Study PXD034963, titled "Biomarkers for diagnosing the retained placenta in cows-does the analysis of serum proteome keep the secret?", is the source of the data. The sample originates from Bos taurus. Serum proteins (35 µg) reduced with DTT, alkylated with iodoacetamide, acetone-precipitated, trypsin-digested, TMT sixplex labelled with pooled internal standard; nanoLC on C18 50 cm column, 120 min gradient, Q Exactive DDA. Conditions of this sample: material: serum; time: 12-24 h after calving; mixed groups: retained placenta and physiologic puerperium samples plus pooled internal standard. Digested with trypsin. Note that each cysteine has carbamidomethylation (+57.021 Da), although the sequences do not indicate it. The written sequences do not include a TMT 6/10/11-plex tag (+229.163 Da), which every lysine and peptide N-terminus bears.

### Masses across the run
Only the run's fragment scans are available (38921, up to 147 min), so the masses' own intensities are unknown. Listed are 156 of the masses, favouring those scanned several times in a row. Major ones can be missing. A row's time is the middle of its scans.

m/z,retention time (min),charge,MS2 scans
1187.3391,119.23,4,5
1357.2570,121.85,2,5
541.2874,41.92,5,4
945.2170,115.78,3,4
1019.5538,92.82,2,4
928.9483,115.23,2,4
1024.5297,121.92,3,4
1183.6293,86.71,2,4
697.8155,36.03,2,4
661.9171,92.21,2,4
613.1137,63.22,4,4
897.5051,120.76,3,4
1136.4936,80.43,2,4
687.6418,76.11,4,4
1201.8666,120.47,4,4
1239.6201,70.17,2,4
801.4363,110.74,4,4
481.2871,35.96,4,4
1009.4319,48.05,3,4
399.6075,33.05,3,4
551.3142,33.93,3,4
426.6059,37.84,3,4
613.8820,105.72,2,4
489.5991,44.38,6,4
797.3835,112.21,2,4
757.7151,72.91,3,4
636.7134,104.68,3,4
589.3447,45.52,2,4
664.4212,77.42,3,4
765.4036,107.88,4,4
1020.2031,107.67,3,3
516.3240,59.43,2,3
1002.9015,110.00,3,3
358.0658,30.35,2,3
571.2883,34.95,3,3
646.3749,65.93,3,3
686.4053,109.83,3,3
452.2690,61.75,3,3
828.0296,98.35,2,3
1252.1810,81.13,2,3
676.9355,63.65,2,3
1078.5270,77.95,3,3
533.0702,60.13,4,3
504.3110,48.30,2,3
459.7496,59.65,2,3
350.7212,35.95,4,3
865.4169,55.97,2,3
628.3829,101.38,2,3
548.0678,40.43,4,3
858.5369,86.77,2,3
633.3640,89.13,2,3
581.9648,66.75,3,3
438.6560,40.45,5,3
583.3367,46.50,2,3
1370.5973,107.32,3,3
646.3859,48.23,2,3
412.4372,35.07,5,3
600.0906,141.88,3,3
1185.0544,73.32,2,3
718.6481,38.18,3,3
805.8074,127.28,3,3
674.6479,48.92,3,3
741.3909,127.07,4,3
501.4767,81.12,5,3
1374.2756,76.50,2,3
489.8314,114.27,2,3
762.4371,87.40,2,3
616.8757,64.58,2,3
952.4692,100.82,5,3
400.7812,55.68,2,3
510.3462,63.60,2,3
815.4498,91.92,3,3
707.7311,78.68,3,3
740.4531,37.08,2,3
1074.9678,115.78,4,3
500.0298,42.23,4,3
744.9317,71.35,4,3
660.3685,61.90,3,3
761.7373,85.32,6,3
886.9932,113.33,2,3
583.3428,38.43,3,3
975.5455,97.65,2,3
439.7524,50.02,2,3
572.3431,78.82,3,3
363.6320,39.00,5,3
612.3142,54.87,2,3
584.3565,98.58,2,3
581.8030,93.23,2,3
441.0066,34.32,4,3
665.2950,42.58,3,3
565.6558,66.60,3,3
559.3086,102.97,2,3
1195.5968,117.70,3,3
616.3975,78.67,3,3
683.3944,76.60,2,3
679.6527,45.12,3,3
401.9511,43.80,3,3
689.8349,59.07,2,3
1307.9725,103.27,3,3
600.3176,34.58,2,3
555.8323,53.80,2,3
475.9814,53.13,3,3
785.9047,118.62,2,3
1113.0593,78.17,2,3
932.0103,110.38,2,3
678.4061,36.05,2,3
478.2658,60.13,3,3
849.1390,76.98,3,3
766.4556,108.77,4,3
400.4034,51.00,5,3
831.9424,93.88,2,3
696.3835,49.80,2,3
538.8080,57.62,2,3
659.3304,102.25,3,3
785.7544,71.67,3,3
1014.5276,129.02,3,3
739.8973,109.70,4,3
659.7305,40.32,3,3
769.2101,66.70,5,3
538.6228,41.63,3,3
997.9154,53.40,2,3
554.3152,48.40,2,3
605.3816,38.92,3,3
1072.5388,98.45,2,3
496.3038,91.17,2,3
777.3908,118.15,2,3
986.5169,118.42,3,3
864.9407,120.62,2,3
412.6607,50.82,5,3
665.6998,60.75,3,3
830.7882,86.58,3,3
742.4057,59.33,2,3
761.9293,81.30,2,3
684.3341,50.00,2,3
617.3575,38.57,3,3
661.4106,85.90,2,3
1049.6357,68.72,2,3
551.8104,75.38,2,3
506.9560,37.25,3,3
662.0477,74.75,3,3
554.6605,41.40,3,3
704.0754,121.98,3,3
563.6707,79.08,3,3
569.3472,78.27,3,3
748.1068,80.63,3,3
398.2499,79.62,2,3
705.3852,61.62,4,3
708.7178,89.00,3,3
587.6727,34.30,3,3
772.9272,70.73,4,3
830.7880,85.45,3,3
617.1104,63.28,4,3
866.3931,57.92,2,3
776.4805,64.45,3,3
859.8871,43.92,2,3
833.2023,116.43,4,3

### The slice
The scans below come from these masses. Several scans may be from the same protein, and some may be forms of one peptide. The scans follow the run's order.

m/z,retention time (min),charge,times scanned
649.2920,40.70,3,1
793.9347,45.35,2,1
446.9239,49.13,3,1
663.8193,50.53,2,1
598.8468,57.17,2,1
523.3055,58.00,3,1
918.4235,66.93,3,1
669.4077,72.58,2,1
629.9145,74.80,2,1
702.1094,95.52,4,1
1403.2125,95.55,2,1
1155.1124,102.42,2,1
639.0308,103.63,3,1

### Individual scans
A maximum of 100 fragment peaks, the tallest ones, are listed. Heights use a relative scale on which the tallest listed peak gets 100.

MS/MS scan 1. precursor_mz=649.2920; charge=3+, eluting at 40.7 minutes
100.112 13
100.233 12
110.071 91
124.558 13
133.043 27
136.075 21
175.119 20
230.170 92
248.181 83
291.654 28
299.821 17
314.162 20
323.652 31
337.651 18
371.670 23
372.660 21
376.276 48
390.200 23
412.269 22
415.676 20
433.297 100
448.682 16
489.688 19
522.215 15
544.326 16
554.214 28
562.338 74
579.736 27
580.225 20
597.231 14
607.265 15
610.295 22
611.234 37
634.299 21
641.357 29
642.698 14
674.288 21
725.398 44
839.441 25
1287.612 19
Matched peaks: y(1) 376.28, y(2) 433.30, y(3) 562.34, y(4) 725.40, y(5) 839.44, b(1) 390.20, b(3) 674.29, b(3) 2+ 337.65, b(6) 2+ 489.69, b(7) 2+ 554.21, b(8) 2+ 611.23, y(3)-H2O 544.33, b(3)-CH4SO 610.30, immonium H 110.07, immonium C(cam) 133.04, immonium Y 136.08, cleaved tag 230.17
Call: CM[+15.9949]HCSGENYEGK
Estimated probability: 98%
Protein: Plasminogen (PLG, P06868)

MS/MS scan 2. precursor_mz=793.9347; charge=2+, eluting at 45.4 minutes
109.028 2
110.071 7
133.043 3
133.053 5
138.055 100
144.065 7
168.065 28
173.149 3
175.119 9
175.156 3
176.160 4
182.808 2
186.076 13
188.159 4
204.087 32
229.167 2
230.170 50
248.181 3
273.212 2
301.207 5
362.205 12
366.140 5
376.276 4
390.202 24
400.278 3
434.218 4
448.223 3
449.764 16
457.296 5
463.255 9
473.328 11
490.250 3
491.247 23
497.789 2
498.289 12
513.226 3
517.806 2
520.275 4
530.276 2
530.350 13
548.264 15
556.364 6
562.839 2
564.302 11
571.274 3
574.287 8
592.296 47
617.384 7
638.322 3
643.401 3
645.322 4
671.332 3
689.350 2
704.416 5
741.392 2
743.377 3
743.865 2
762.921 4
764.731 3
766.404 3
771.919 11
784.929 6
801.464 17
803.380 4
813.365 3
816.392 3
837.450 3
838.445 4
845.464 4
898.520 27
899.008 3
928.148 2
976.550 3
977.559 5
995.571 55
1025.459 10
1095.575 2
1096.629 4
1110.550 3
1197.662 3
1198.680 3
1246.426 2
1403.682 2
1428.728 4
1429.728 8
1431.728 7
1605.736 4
Matched peaks: y(1) 376.28, y(2) 473.33, y(3) 530.35, y(4) 617.38, y(5) 704.42, y(6) 801.46, y(7) 898.52, y(7) 2+ 449.76, y(8) 995.57, y(8) 2+ 498.29, y(9) 1096.63, y(10) 1197.66, b(1) 390.20, b(2) 491.25, b(3) 592.30, b(4) 689.35, y(8)-H2O 977.56, b(3)-H2O 574.29, b(4)-H2O 671.33, a(1) 362.21, a(2) 463.26, a(3) 564.30, p-H2O 2+ 784.93, immonium C(cam) 133.04, cleaved tag 230.17
Call: CTTPPPSSGPK
Estimated probability: 99%
Protein: Plasminogen (PLG, P06868)

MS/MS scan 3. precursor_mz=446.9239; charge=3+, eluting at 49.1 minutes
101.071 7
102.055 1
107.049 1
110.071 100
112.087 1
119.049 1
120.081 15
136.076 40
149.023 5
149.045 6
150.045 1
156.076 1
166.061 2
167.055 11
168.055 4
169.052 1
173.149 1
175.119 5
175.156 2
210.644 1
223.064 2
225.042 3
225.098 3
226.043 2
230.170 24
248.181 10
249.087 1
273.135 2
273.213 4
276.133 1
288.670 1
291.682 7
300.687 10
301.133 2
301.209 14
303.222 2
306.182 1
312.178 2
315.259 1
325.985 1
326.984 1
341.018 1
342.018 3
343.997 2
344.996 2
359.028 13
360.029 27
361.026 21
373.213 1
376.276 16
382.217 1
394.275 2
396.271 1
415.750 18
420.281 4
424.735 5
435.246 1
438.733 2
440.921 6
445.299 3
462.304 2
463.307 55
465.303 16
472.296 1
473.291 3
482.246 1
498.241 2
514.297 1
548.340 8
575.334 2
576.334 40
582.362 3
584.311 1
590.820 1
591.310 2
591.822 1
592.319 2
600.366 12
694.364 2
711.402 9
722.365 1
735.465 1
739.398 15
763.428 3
Matched peaks: y(1) 376.28, y(2) 463.31, y(3) 600.37, y(3) 2+ 300.69, y(4) 763.43, y(4) 2+ 382.22, b(1) 301.21, b(3) 576.33, b(4) 739.40, b(5) 2+ 438.73, b(6) 2+ 482.25, y(2)-H2O 445.30, y(3)-H2O 2+ 291.68, y(4)-H2O 2+ 373.21, b(4)-NH3 722.37, a(1) 273.21, a(2) 420.28, a(3) 548.34, a(4) 711.40, p-H2O 3+ 440.92, int(HS) 225.10, int(FQ) 276.13, immonium Q 101.07, immonium H 110.07, immonium F 120.08, immonium Y 136.08, cleaved tag 230.17
Call: AFQYHSK
Estimated probability: 95%
Protein: Plasminogen (PLG, P06868)

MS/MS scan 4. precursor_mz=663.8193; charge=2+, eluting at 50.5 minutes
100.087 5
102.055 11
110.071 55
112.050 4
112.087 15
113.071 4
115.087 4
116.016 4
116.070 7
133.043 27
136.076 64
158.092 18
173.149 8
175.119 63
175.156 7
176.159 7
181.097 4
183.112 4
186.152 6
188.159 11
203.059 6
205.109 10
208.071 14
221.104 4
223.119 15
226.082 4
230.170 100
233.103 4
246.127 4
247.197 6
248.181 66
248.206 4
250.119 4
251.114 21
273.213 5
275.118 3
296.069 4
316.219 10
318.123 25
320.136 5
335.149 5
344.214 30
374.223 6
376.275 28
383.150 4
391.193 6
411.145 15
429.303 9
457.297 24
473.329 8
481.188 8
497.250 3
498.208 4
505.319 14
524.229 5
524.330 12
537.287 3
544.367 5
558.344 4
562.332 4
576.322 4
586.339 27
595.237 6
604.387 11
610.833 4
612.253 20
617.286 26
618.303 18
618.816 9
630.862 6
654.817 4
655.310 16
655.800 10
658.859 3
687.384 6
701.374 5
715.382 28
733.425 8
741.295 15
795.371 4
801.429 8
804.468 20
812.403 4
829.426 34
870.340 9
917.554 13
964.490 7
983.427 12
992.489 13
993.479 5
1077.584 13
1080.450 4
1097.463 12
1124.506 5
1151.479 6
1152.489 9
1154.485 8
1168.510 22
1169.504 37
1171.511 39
Matched peaks: y(1) 175.12, y(2) 335.15, y(3) 498.21, y(4) 612.25, y(5) 741.30, y(6) 870.34, y(7) 983.43, b(1) 344.21, b(2) 457.30, b(3) 586.34, b(4) 715.38, b(5) 829.43, b(6) 992.49, y(1)-NH3 158.09, y(2)-NH3 318.12, y(3)-NH3 481.19, b(5)-NH3 812.40, a(1) 316.22, a(2) 429.30, a(3) 558.34, a(4) 687.38, a(5) 801.43, a(6) 964.49, p-H2O 2+ 654.82, p-NH3 2+ 655.31, immonium E 102.06, immonium R-NH3 112.09, immonium C(cam) 133.04, immonium Y 136.08, cleaved tag 230.17
Call: NLEENYCR
Estimated probability: 99%
Protein: Plasminogen (PLG, P06868)

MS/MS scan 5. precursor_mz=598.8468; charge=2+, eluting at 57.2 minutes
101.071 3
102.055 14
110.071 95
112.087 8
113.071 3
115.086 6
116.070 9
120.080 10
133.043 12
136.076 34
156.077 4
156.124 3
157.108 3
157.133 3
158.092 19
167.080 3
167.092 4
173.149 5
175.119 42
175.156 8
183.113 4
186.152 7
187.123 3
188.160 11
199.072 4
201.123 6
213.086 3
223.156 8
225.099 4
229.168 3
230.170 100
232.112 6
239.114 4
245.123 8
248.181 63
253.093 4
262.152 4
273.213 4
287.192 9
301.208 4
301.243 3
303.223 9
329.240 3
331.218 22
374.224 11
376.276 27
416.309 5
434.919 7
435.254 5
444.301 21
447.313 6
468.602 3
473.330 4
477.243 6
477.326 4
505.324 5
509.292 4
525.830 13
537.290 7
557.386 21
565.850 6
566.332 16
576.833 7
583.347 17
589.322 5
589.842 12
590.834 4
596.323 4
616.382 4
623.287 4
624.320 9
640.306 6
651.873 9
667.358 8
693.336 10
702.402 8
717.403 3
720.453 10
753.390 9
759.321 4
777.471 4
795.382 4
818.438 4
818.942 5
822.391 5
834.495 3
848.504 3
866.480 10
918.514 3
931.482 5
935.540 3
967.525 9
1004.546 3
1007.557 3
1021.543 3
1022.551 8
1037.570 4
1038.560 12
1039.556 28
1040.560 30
Matched peaks: y(1) 175.12, y(2) 262.15, y(5) 477.24, y(6) 640.31, y(7) 753.39, y(8) 866.48, b(1) 331.22, b(2) 444.30, b(3) 557.39, b(4) 720.45, b(5) 777.47, b(6) 834.50, b(7) 935.54, y(1)-H2O 157.11, y(1)-NH3 158.09, y(2)-NH3 245.12, y(6)-NH3 623.29, a(1) 303.22, a(2) 416.31, p-H2O 2+ 589.84, immonium R-NH3 112.09, immonium Y 136.08, cleaved tag 230.17
Call: TLIYGGTSR
Estimated probability: 70%

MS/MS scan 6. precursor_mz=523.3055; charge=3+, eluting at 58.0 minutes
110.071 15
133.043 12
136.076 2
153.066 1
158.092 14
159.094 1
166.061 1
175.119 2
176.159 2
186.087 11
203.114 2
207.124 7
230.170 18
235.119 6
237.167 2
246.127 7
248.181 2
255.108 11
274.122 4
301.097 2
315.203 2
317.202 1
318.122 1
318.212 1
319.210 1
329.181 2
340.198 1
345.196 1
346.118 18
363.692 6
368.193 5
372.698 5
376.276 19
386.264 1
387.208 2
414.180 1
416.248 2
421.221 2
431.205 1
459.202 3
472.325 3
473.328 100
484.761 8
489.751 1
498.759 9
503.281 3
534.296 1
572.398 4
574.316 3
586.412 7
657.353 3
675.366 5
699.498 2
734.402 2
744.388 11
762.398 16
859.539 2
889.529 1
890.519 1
Matched peaks: y(1) 376.28, y(2) 473.33, y(2) 2+ 237.17, y(3) 572.40, b(1) 416.25, b(2) 503.28, b(3) 574.32, b(4) 675.37, b(5) 762.40, b(7) 2+ 498.76, b(4)-H2O 657.35, b(5)-H2O 744.39, b(7)-H2O 2+ 489.75, a(5) 734.40, int(PH-CO) 207.12, int(PH) 235.12, int(SPHV) 421.22, immonium H 110.07, immonium W 159.09, cleaved tag 230.17
Call: WSATSPHVPK
Estimated probability: 99%
Protein: Plasminogen (PLG, P06868)

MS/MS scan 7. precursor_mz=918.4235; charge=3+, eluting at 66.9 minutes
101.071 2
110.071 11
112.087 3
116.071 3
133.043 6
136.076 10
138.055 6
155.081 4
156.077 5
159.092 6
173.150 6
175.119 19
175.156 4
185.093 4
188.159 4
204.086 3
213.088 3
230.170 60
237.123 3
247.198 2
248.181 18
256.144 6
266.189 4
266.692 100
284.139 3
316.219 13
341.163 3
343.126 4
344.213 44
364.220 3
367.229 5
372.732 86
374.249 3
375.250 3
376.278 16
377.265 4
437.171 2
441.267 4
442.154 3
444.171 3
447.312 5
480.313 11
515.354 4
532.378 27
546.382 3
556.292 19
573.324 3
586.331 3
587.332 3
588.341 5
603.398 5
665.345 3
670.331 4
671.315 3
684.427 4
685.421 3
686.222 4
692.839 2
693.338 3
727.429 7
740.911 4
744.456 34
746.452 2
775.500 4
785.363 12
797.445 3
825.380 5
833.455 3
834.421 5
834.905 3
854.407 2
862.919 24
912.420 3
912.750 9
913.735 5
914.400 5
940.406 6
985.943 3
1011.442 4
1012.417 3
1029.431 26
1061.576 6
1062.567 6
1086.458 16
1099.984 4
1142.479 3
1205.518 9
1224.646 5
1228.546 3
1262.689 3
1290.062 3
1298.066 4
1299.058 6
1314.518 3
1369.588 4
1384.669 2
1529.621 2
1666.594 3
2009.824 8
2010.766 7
Matched peaks: y(1) 175.12, y(2) 532.38, y(2) 2+ 266.69, y(4) 744.46, y(4) 2+ 372.73, y(7) 1061.58, y(8) 1224.65, y(9) 1384.67, y(9) 2+ 692.84, y(12) 2+ 862.92, y(18) 2+ 1205.52, b(1) 344.21, b(2) 441.27, b(3) 556.29, b(4) 670.33, b(5) 785.36, b(6) 914.40, b(7) 1029.43, b(8) 1086.46, b(10) 1369.59, b(11) 1529.62, b(15) 2009.82, b(18) 2+ 1290.06, y(2)-NH3 515.35, y(4)-NH3 727.43, y(4)-NH3 2+ 364.22, y(12)-NH3 2+ 854.41, b(7)-NH3 1012.42, a(1) 316.22, p-H2O 3+ 912.42, p-NH3 3+ 912.75, int(GP) 155.08, int(PD-CO) 185.09, int(PD) 213.09, int(PW-CO) 256.14, int(PW) 284.14, int(GPW) 341.16, int(PDND) 442.15, int(PWC) 444.17, int(PDNDEN[+0.9840]) 686.22, immonium R-NH3 112.09, immonium C(cam) 133.04, immonium Y 136.08, immonium W 159.09, cleaved tag 230.17, y(9) 2+ iso1 693.34
Call: NPDNDEN[+0.9840]GPWCYTTDPDKR
Estimated probability: 99%
Protein: Plasminogen (PLG, P06868)

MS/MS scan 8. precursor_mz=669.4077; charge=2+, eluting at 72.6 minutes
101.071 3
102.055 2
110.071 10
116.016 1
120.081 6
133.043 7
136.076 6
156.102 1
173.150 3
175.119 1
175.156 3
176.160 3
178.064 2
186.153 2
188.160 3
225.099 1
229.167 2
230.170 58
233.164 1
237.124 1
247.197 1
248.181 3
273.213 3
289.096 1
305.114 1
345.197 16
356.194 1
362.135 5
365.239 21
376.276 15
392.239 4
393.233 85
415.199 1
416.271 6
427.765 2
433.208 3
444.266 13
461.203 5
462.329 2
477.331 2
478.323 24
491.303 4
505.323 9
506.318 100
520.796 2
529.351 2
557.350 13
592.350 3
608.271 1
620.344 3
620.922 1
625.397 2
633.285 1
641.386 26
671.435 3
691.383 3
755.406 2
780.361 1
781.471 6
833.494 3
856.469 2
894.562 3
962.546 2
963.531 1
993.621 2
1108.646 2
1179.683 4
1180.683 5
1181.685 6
Matched peaks: y(1) 376.28, y(2) 505.32, y(4) 781.47, y(5) 894.56, y(6) 993.62, b(1) 345.20, b(2) 444.27, b(3) 557.35, b(5) 833.49, b(6) 962.55, a(2) 416.27, a(3) 529.35, immonium E 102.06, immonium Y 136.08, cleaved tag 230.17
Call: DVILYEK
Estimated probability: 90%
Protein: Plasminogen (PLG, P06868)

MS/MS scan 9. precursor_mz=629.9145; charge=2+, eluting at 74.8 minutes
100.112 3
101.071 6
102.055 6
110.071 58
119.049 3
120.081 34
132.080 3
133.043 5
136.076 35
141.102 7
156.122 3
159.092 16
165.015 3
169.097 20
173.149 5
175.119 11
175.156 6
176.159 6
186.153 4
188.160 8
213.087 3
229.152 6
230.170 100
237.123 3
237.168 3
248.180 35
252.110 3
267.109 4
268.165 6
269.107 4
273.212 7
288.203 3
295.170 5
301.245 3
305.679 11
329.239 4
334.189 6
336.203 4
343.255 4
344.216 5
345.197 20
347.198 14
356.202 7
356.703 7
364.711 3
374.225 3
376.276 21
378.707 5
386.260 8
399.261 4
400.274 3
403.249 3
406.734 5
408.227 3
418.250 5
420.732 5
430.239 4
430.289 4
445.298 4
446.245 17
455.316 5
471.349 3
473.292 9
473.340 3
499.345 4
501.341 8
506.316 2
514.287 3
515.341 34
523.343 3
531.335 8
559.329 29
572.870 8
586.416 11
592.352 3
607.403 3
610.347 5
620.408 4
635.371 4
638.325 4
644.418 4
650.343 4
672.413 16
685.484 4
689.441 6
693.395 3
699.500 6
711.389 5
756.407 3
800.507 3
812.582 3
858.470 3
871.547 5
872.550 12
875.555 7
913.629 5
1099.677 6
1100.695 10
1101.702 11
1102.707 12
Matched peaks: no assignments
Call: none found

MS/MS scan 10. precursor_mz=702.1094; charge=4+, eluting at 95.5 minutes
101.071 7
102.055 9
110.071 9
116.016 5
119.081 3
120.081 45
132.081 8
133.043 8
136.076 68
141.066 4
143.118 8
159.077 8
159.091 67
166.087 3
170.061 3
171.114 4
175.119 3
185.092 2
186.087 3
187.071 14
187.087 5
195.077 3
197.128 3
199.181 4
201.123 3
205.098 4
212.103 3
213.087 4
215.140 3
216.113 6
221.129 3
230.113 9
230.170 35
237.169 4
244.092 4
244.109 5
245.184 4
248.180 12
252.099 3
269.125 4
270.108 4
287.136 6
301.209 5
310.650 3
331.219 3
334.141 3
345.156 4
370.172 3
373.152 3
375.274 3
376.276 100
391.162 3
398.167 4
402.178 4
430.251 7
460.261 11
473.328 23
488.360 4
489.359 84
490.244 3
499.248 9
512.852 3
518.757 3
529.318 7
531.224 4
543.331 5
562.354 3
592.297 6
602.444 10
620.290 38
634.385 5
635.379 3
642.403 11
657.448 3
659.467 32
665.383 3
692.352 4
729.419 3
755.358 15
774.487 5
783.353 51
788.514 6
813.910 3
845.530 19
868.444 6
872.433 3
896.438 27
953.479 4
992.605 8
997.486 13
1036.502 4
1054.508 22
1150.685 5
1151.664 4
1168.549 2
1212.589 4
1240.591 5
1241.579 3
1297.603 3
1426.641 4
Matched peaks: y(1) 376.28, y(2) 489.36, y(2) 2+ 245.18, y(3) 602.44, y(4) 659.47, y(5) 788.51, y(6) 845.53, y(7) 992.61, b(1) 331.22, b(2) 460.26, b(3) 620.29, b(4) 783.35, b(5) 896.44, b(6) 997.49, b(7) 1054.51, b(8) 1240.59, b(9) 1297.60, b(10) 1426.64, b(7)-H2O 1036.50, a(3) 592.30, a(4) 755.36, a(5) 868.44, a(8) 1212.59, int(TG-H2O) 141.07, int(GL-CO) 143.12, int(TG) 159.08, int(GL) 171.11, int(QG) 186.09, int(GE) 187.07, int(IT-H2O) 197.13, int(FG) 205.10, int(TQ-H2O) 212.10, int(IT) 215.14, int(GW-CO) 216.11, int(TQ) 230.11, int(GEG) 244.09, int(GW) 244.11, int(TQG-H2O) 269.13, int(TQG) 287.14, int(FGE) 334.14, int(TGW) 345.16, int(WGE) 373.15, int(FGEG) 391.16, int(TGWG) 402.18, immonium Q 101.07, immonium E 102.06, immonium F 120.08, immonium C(cam) 133.04, immonium Y 136.08, immonium W 159.09, cleaved tag 230.17
Call: TECYITGWGETQGTFGEGLLK
Estimated probability: 99%
Protein: Plasminogen (PLG, P06868)

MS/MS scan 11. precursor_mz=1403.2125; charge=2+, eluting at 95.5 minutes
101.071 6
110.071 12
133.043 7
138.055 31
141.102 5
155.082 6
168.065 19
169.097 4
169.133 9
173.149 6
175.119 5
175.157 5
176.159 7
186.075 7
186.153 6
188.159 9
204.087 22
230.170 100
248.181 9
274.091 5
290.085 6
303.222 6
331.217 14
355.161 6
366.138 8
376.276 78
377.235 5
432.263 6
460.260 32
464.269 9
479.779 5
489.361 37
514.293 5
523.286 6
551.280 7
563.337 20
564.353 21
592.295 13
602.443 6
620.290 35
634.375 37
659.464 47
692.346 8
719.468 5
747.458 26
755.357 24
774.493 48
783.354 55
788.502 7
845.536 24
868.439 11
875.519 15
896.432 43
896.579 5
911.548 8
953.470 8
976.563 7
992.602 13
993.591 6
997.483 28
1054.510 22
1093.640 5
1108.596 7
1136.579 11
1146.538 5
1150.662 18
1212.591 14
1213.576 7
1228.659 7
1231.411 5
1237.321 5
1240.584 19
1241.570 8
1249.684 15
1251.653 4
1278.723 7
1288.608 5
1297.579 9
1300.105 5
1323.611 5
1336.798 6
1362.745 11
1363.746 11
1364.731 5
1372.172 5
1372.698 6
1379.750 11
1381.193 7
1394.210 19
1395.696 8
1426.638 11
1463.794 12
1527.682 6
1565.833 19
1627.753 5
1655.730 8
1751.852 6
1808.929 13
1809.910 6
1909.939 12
The same neutral mass as scan 10, in a different charge state and at about the same time. The peaks in common include scan 10's b(10), y(1), y(2), y(3), y(4), y(5), y(6) and y(7).
Matched peaks: y(1) 376.28, y(2) 489.36, y(3) 602.44, y(4) 659.46, y(5) 788.50, y(6) 845.54, y(7) 992.60, y(8) 1093.64, y(9) 1150.66, y(10) 1278.72, y(11) 1379.75, y(13) 1565.83, y(15) 1808.93, b(1) 331.22, b(2) 460.26, b(3) 620.29, b(4) 783.35, b(5) 896.43, b(6) 997.48, b(7) 1054.51, b(8) 1240.58, b(10) 1426.64, b(11) 1527.68, b(12) 1655.73, y(11)-NH3 1362.75, a(1) 303.22, a(2) 432.26, a(3) 592.30, a(4) 755.36, a(5) 868.44, a(8) 1212.59, a(12) 1627.75, p-H2O 2+ 1394.21, immonium Q 101.07, immonium C(cam) 133.04, cleaved tag 230.17, y(11)-NH3 iso1 1363.75
Call: TECYITGWGETQGTFGEGLLK
Estimated probability: 99%
Protein: Plasminogen (PLG, P06868)

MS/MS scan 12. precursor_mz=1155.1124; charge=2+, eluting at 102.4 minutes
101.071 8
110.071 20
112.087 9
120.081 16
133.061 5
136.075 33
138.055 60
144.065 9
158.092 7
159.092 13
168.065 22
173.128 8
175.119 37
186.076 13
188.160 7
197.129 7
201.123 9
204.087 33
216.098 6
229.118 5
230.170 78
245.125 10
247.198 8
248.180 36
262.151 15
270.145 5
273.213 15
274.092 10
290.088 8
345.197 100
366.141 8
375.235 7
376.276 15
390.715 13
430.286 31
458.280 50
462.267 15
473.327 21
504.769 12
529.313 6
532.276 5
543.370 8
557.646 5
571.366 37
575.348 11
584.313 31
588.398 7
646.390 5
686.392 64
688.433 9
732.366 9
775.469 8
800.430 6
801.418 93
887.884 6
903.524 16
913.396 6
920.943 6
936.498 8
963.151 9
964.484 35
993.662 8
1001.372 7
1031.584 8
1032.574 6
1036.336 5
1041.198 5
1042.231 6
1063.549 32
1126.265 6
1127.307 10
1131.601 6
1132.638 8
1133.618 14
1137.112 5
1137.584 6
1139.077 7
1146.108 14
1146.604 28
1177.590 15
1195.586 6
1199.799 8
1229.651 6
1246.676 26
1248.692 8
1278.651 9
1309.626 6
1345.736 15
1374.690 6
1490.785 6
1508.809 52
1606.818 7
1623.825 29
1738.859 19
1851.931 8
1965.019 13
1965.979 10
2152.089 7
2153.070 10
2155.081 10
Matched peaks: y(1) 175.12, y(2) 262.15, y(3) 375.24, y(4) 462.27, y(5) 575.35, y(6) 688.43, y(7) 775.47, y(9) 903.52, y(10) 1031.58, y(11) 1132.64, y(12) 1246.68, y(13) 1345.74, y(14) 1508.81, y(15) 1623.83, y(16) 1738.86, y(17) 1851.93, y(18) 1965.02, b(1) 345.20, b(2) 458.28, b(3) 571.37, b(4) 686.39, b(5) 801.42, b(6) 964.48, b(7) 1063.55, b(8) 1177.59, b(9) 1278.65, y(1)-NH3 158.09, y(2)-NH3 245.13, y(12)-NH3 1229.65, y(14)-H2O 1490.79, y(15)-NH3 1606.82, a(2) 430.29, a(3) 543.37, p-H2O 2+ 1146.11, p-NH3 2+ 1146.60, int(SL-CO) 173.13, int(SL) 201.12, int(NT) 216.10, int(LD) 229.12, immonium Q 101.07, immonium R-NH3 112.09, immonium Y 136.08, cleaved tag 230.17
Call: DLLDDYVNTQGASLLSLSR
Estimated probability: 99%
Protein: Plasminogen (PLG, P06868)

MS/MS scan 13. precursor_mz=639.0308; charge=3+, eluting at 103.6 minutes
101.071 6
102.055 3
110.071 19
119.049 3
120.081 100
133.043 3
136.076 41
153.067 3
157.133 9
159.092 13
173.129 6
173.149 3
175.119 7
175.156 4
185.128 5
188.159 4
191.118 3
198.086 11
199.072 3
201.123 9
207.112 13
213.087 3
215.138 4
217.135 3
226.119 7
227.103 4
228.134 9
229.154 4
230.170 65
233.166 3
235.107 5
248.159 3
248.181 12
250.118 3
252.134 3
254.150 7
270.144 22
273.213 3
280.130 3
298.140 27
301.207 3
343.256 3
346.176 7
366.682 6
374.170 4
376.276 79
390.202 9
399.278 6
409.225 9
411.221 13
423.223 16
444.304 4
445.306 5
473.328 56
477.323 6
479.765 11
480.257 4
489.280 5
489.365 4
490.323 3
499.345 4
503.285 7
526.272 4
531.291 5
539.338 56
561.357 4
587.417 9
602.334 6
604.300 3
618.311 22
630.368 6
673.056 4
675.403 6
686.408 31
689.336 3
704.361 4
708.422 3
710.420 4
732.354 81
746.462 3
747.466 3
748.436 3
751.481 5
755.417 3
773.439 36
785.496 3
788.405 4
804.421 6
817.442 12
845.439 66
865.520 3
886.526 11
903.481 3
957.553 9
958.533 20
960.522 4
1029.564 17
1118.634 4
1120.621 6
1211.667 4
Matched peaks: y(1) 376.28, y(2) 539.34, y(3) 686.41, y(4) 773.44, y(5) 886.53, y(6) 957.55, b(1) 390.20, b(2) 503.29, b(3) 618.31, b(4) 732.35, b(5) 845.44, b(7) 1029.56, b(9)-H2O 1211.67, a(4) 704.36, a(5) 817.44, int(LA-CO) 157.13, int(LS-CO) 173.13, int(LA) 185.13, int(LS) 201.12, int(SF-CO) 207.11, int(NI) 228.13, int(SF) 235.11, immonium F 120.08, immonium C(cam) 133.04, immonium Y 136.08, cleaved tag 230.17
Call: CLDNILALSFYK
Estimated probability: 99%
Protein: Plasminogen (PLG, P06868)

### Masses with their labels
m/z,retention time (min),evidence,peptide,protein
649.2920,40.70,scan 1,CM[+15.9949]HCSGENYEGK,PLG
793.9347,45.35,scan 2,CTTPPPSSGPK,PLG
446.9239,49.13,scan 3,AFQYHSK,PLG
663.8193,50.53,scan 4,NLEENYCR,PLG
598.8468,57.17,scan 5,TLIYGGTSR (uncertain),-
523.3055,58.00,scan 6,WSATSPHVPK,PLG
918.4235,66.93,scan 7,NPDNDEN[+0.9840]GPWCYTTDPDKR,PLG
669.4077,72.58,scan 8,DVILYEK,PLG
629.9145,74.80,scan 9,unlabelled,-
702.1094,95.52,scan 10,TECYITGWGETQGTFGEGLLK,PLG
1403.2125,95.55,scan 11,TECYITGWGETQGTFGEGLLK,PLG
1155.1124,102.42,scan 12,DLLDDYVNTQGASLLSLSR,PLG
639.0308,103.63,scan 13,CLDNILALSFYK,PLG

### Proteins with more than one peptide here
- Scans 1, 2, 3, 4, 6, 7, 8, 10, 11, 12 and 13: 10 peptides of Plasminogen (PLG, P06868). These scans cover residues 27-45, 70-76, 97-103, 134-143, 161-179, 192-203, 269-279, 325-332, 625-636 and 699-719 of its 812 residues.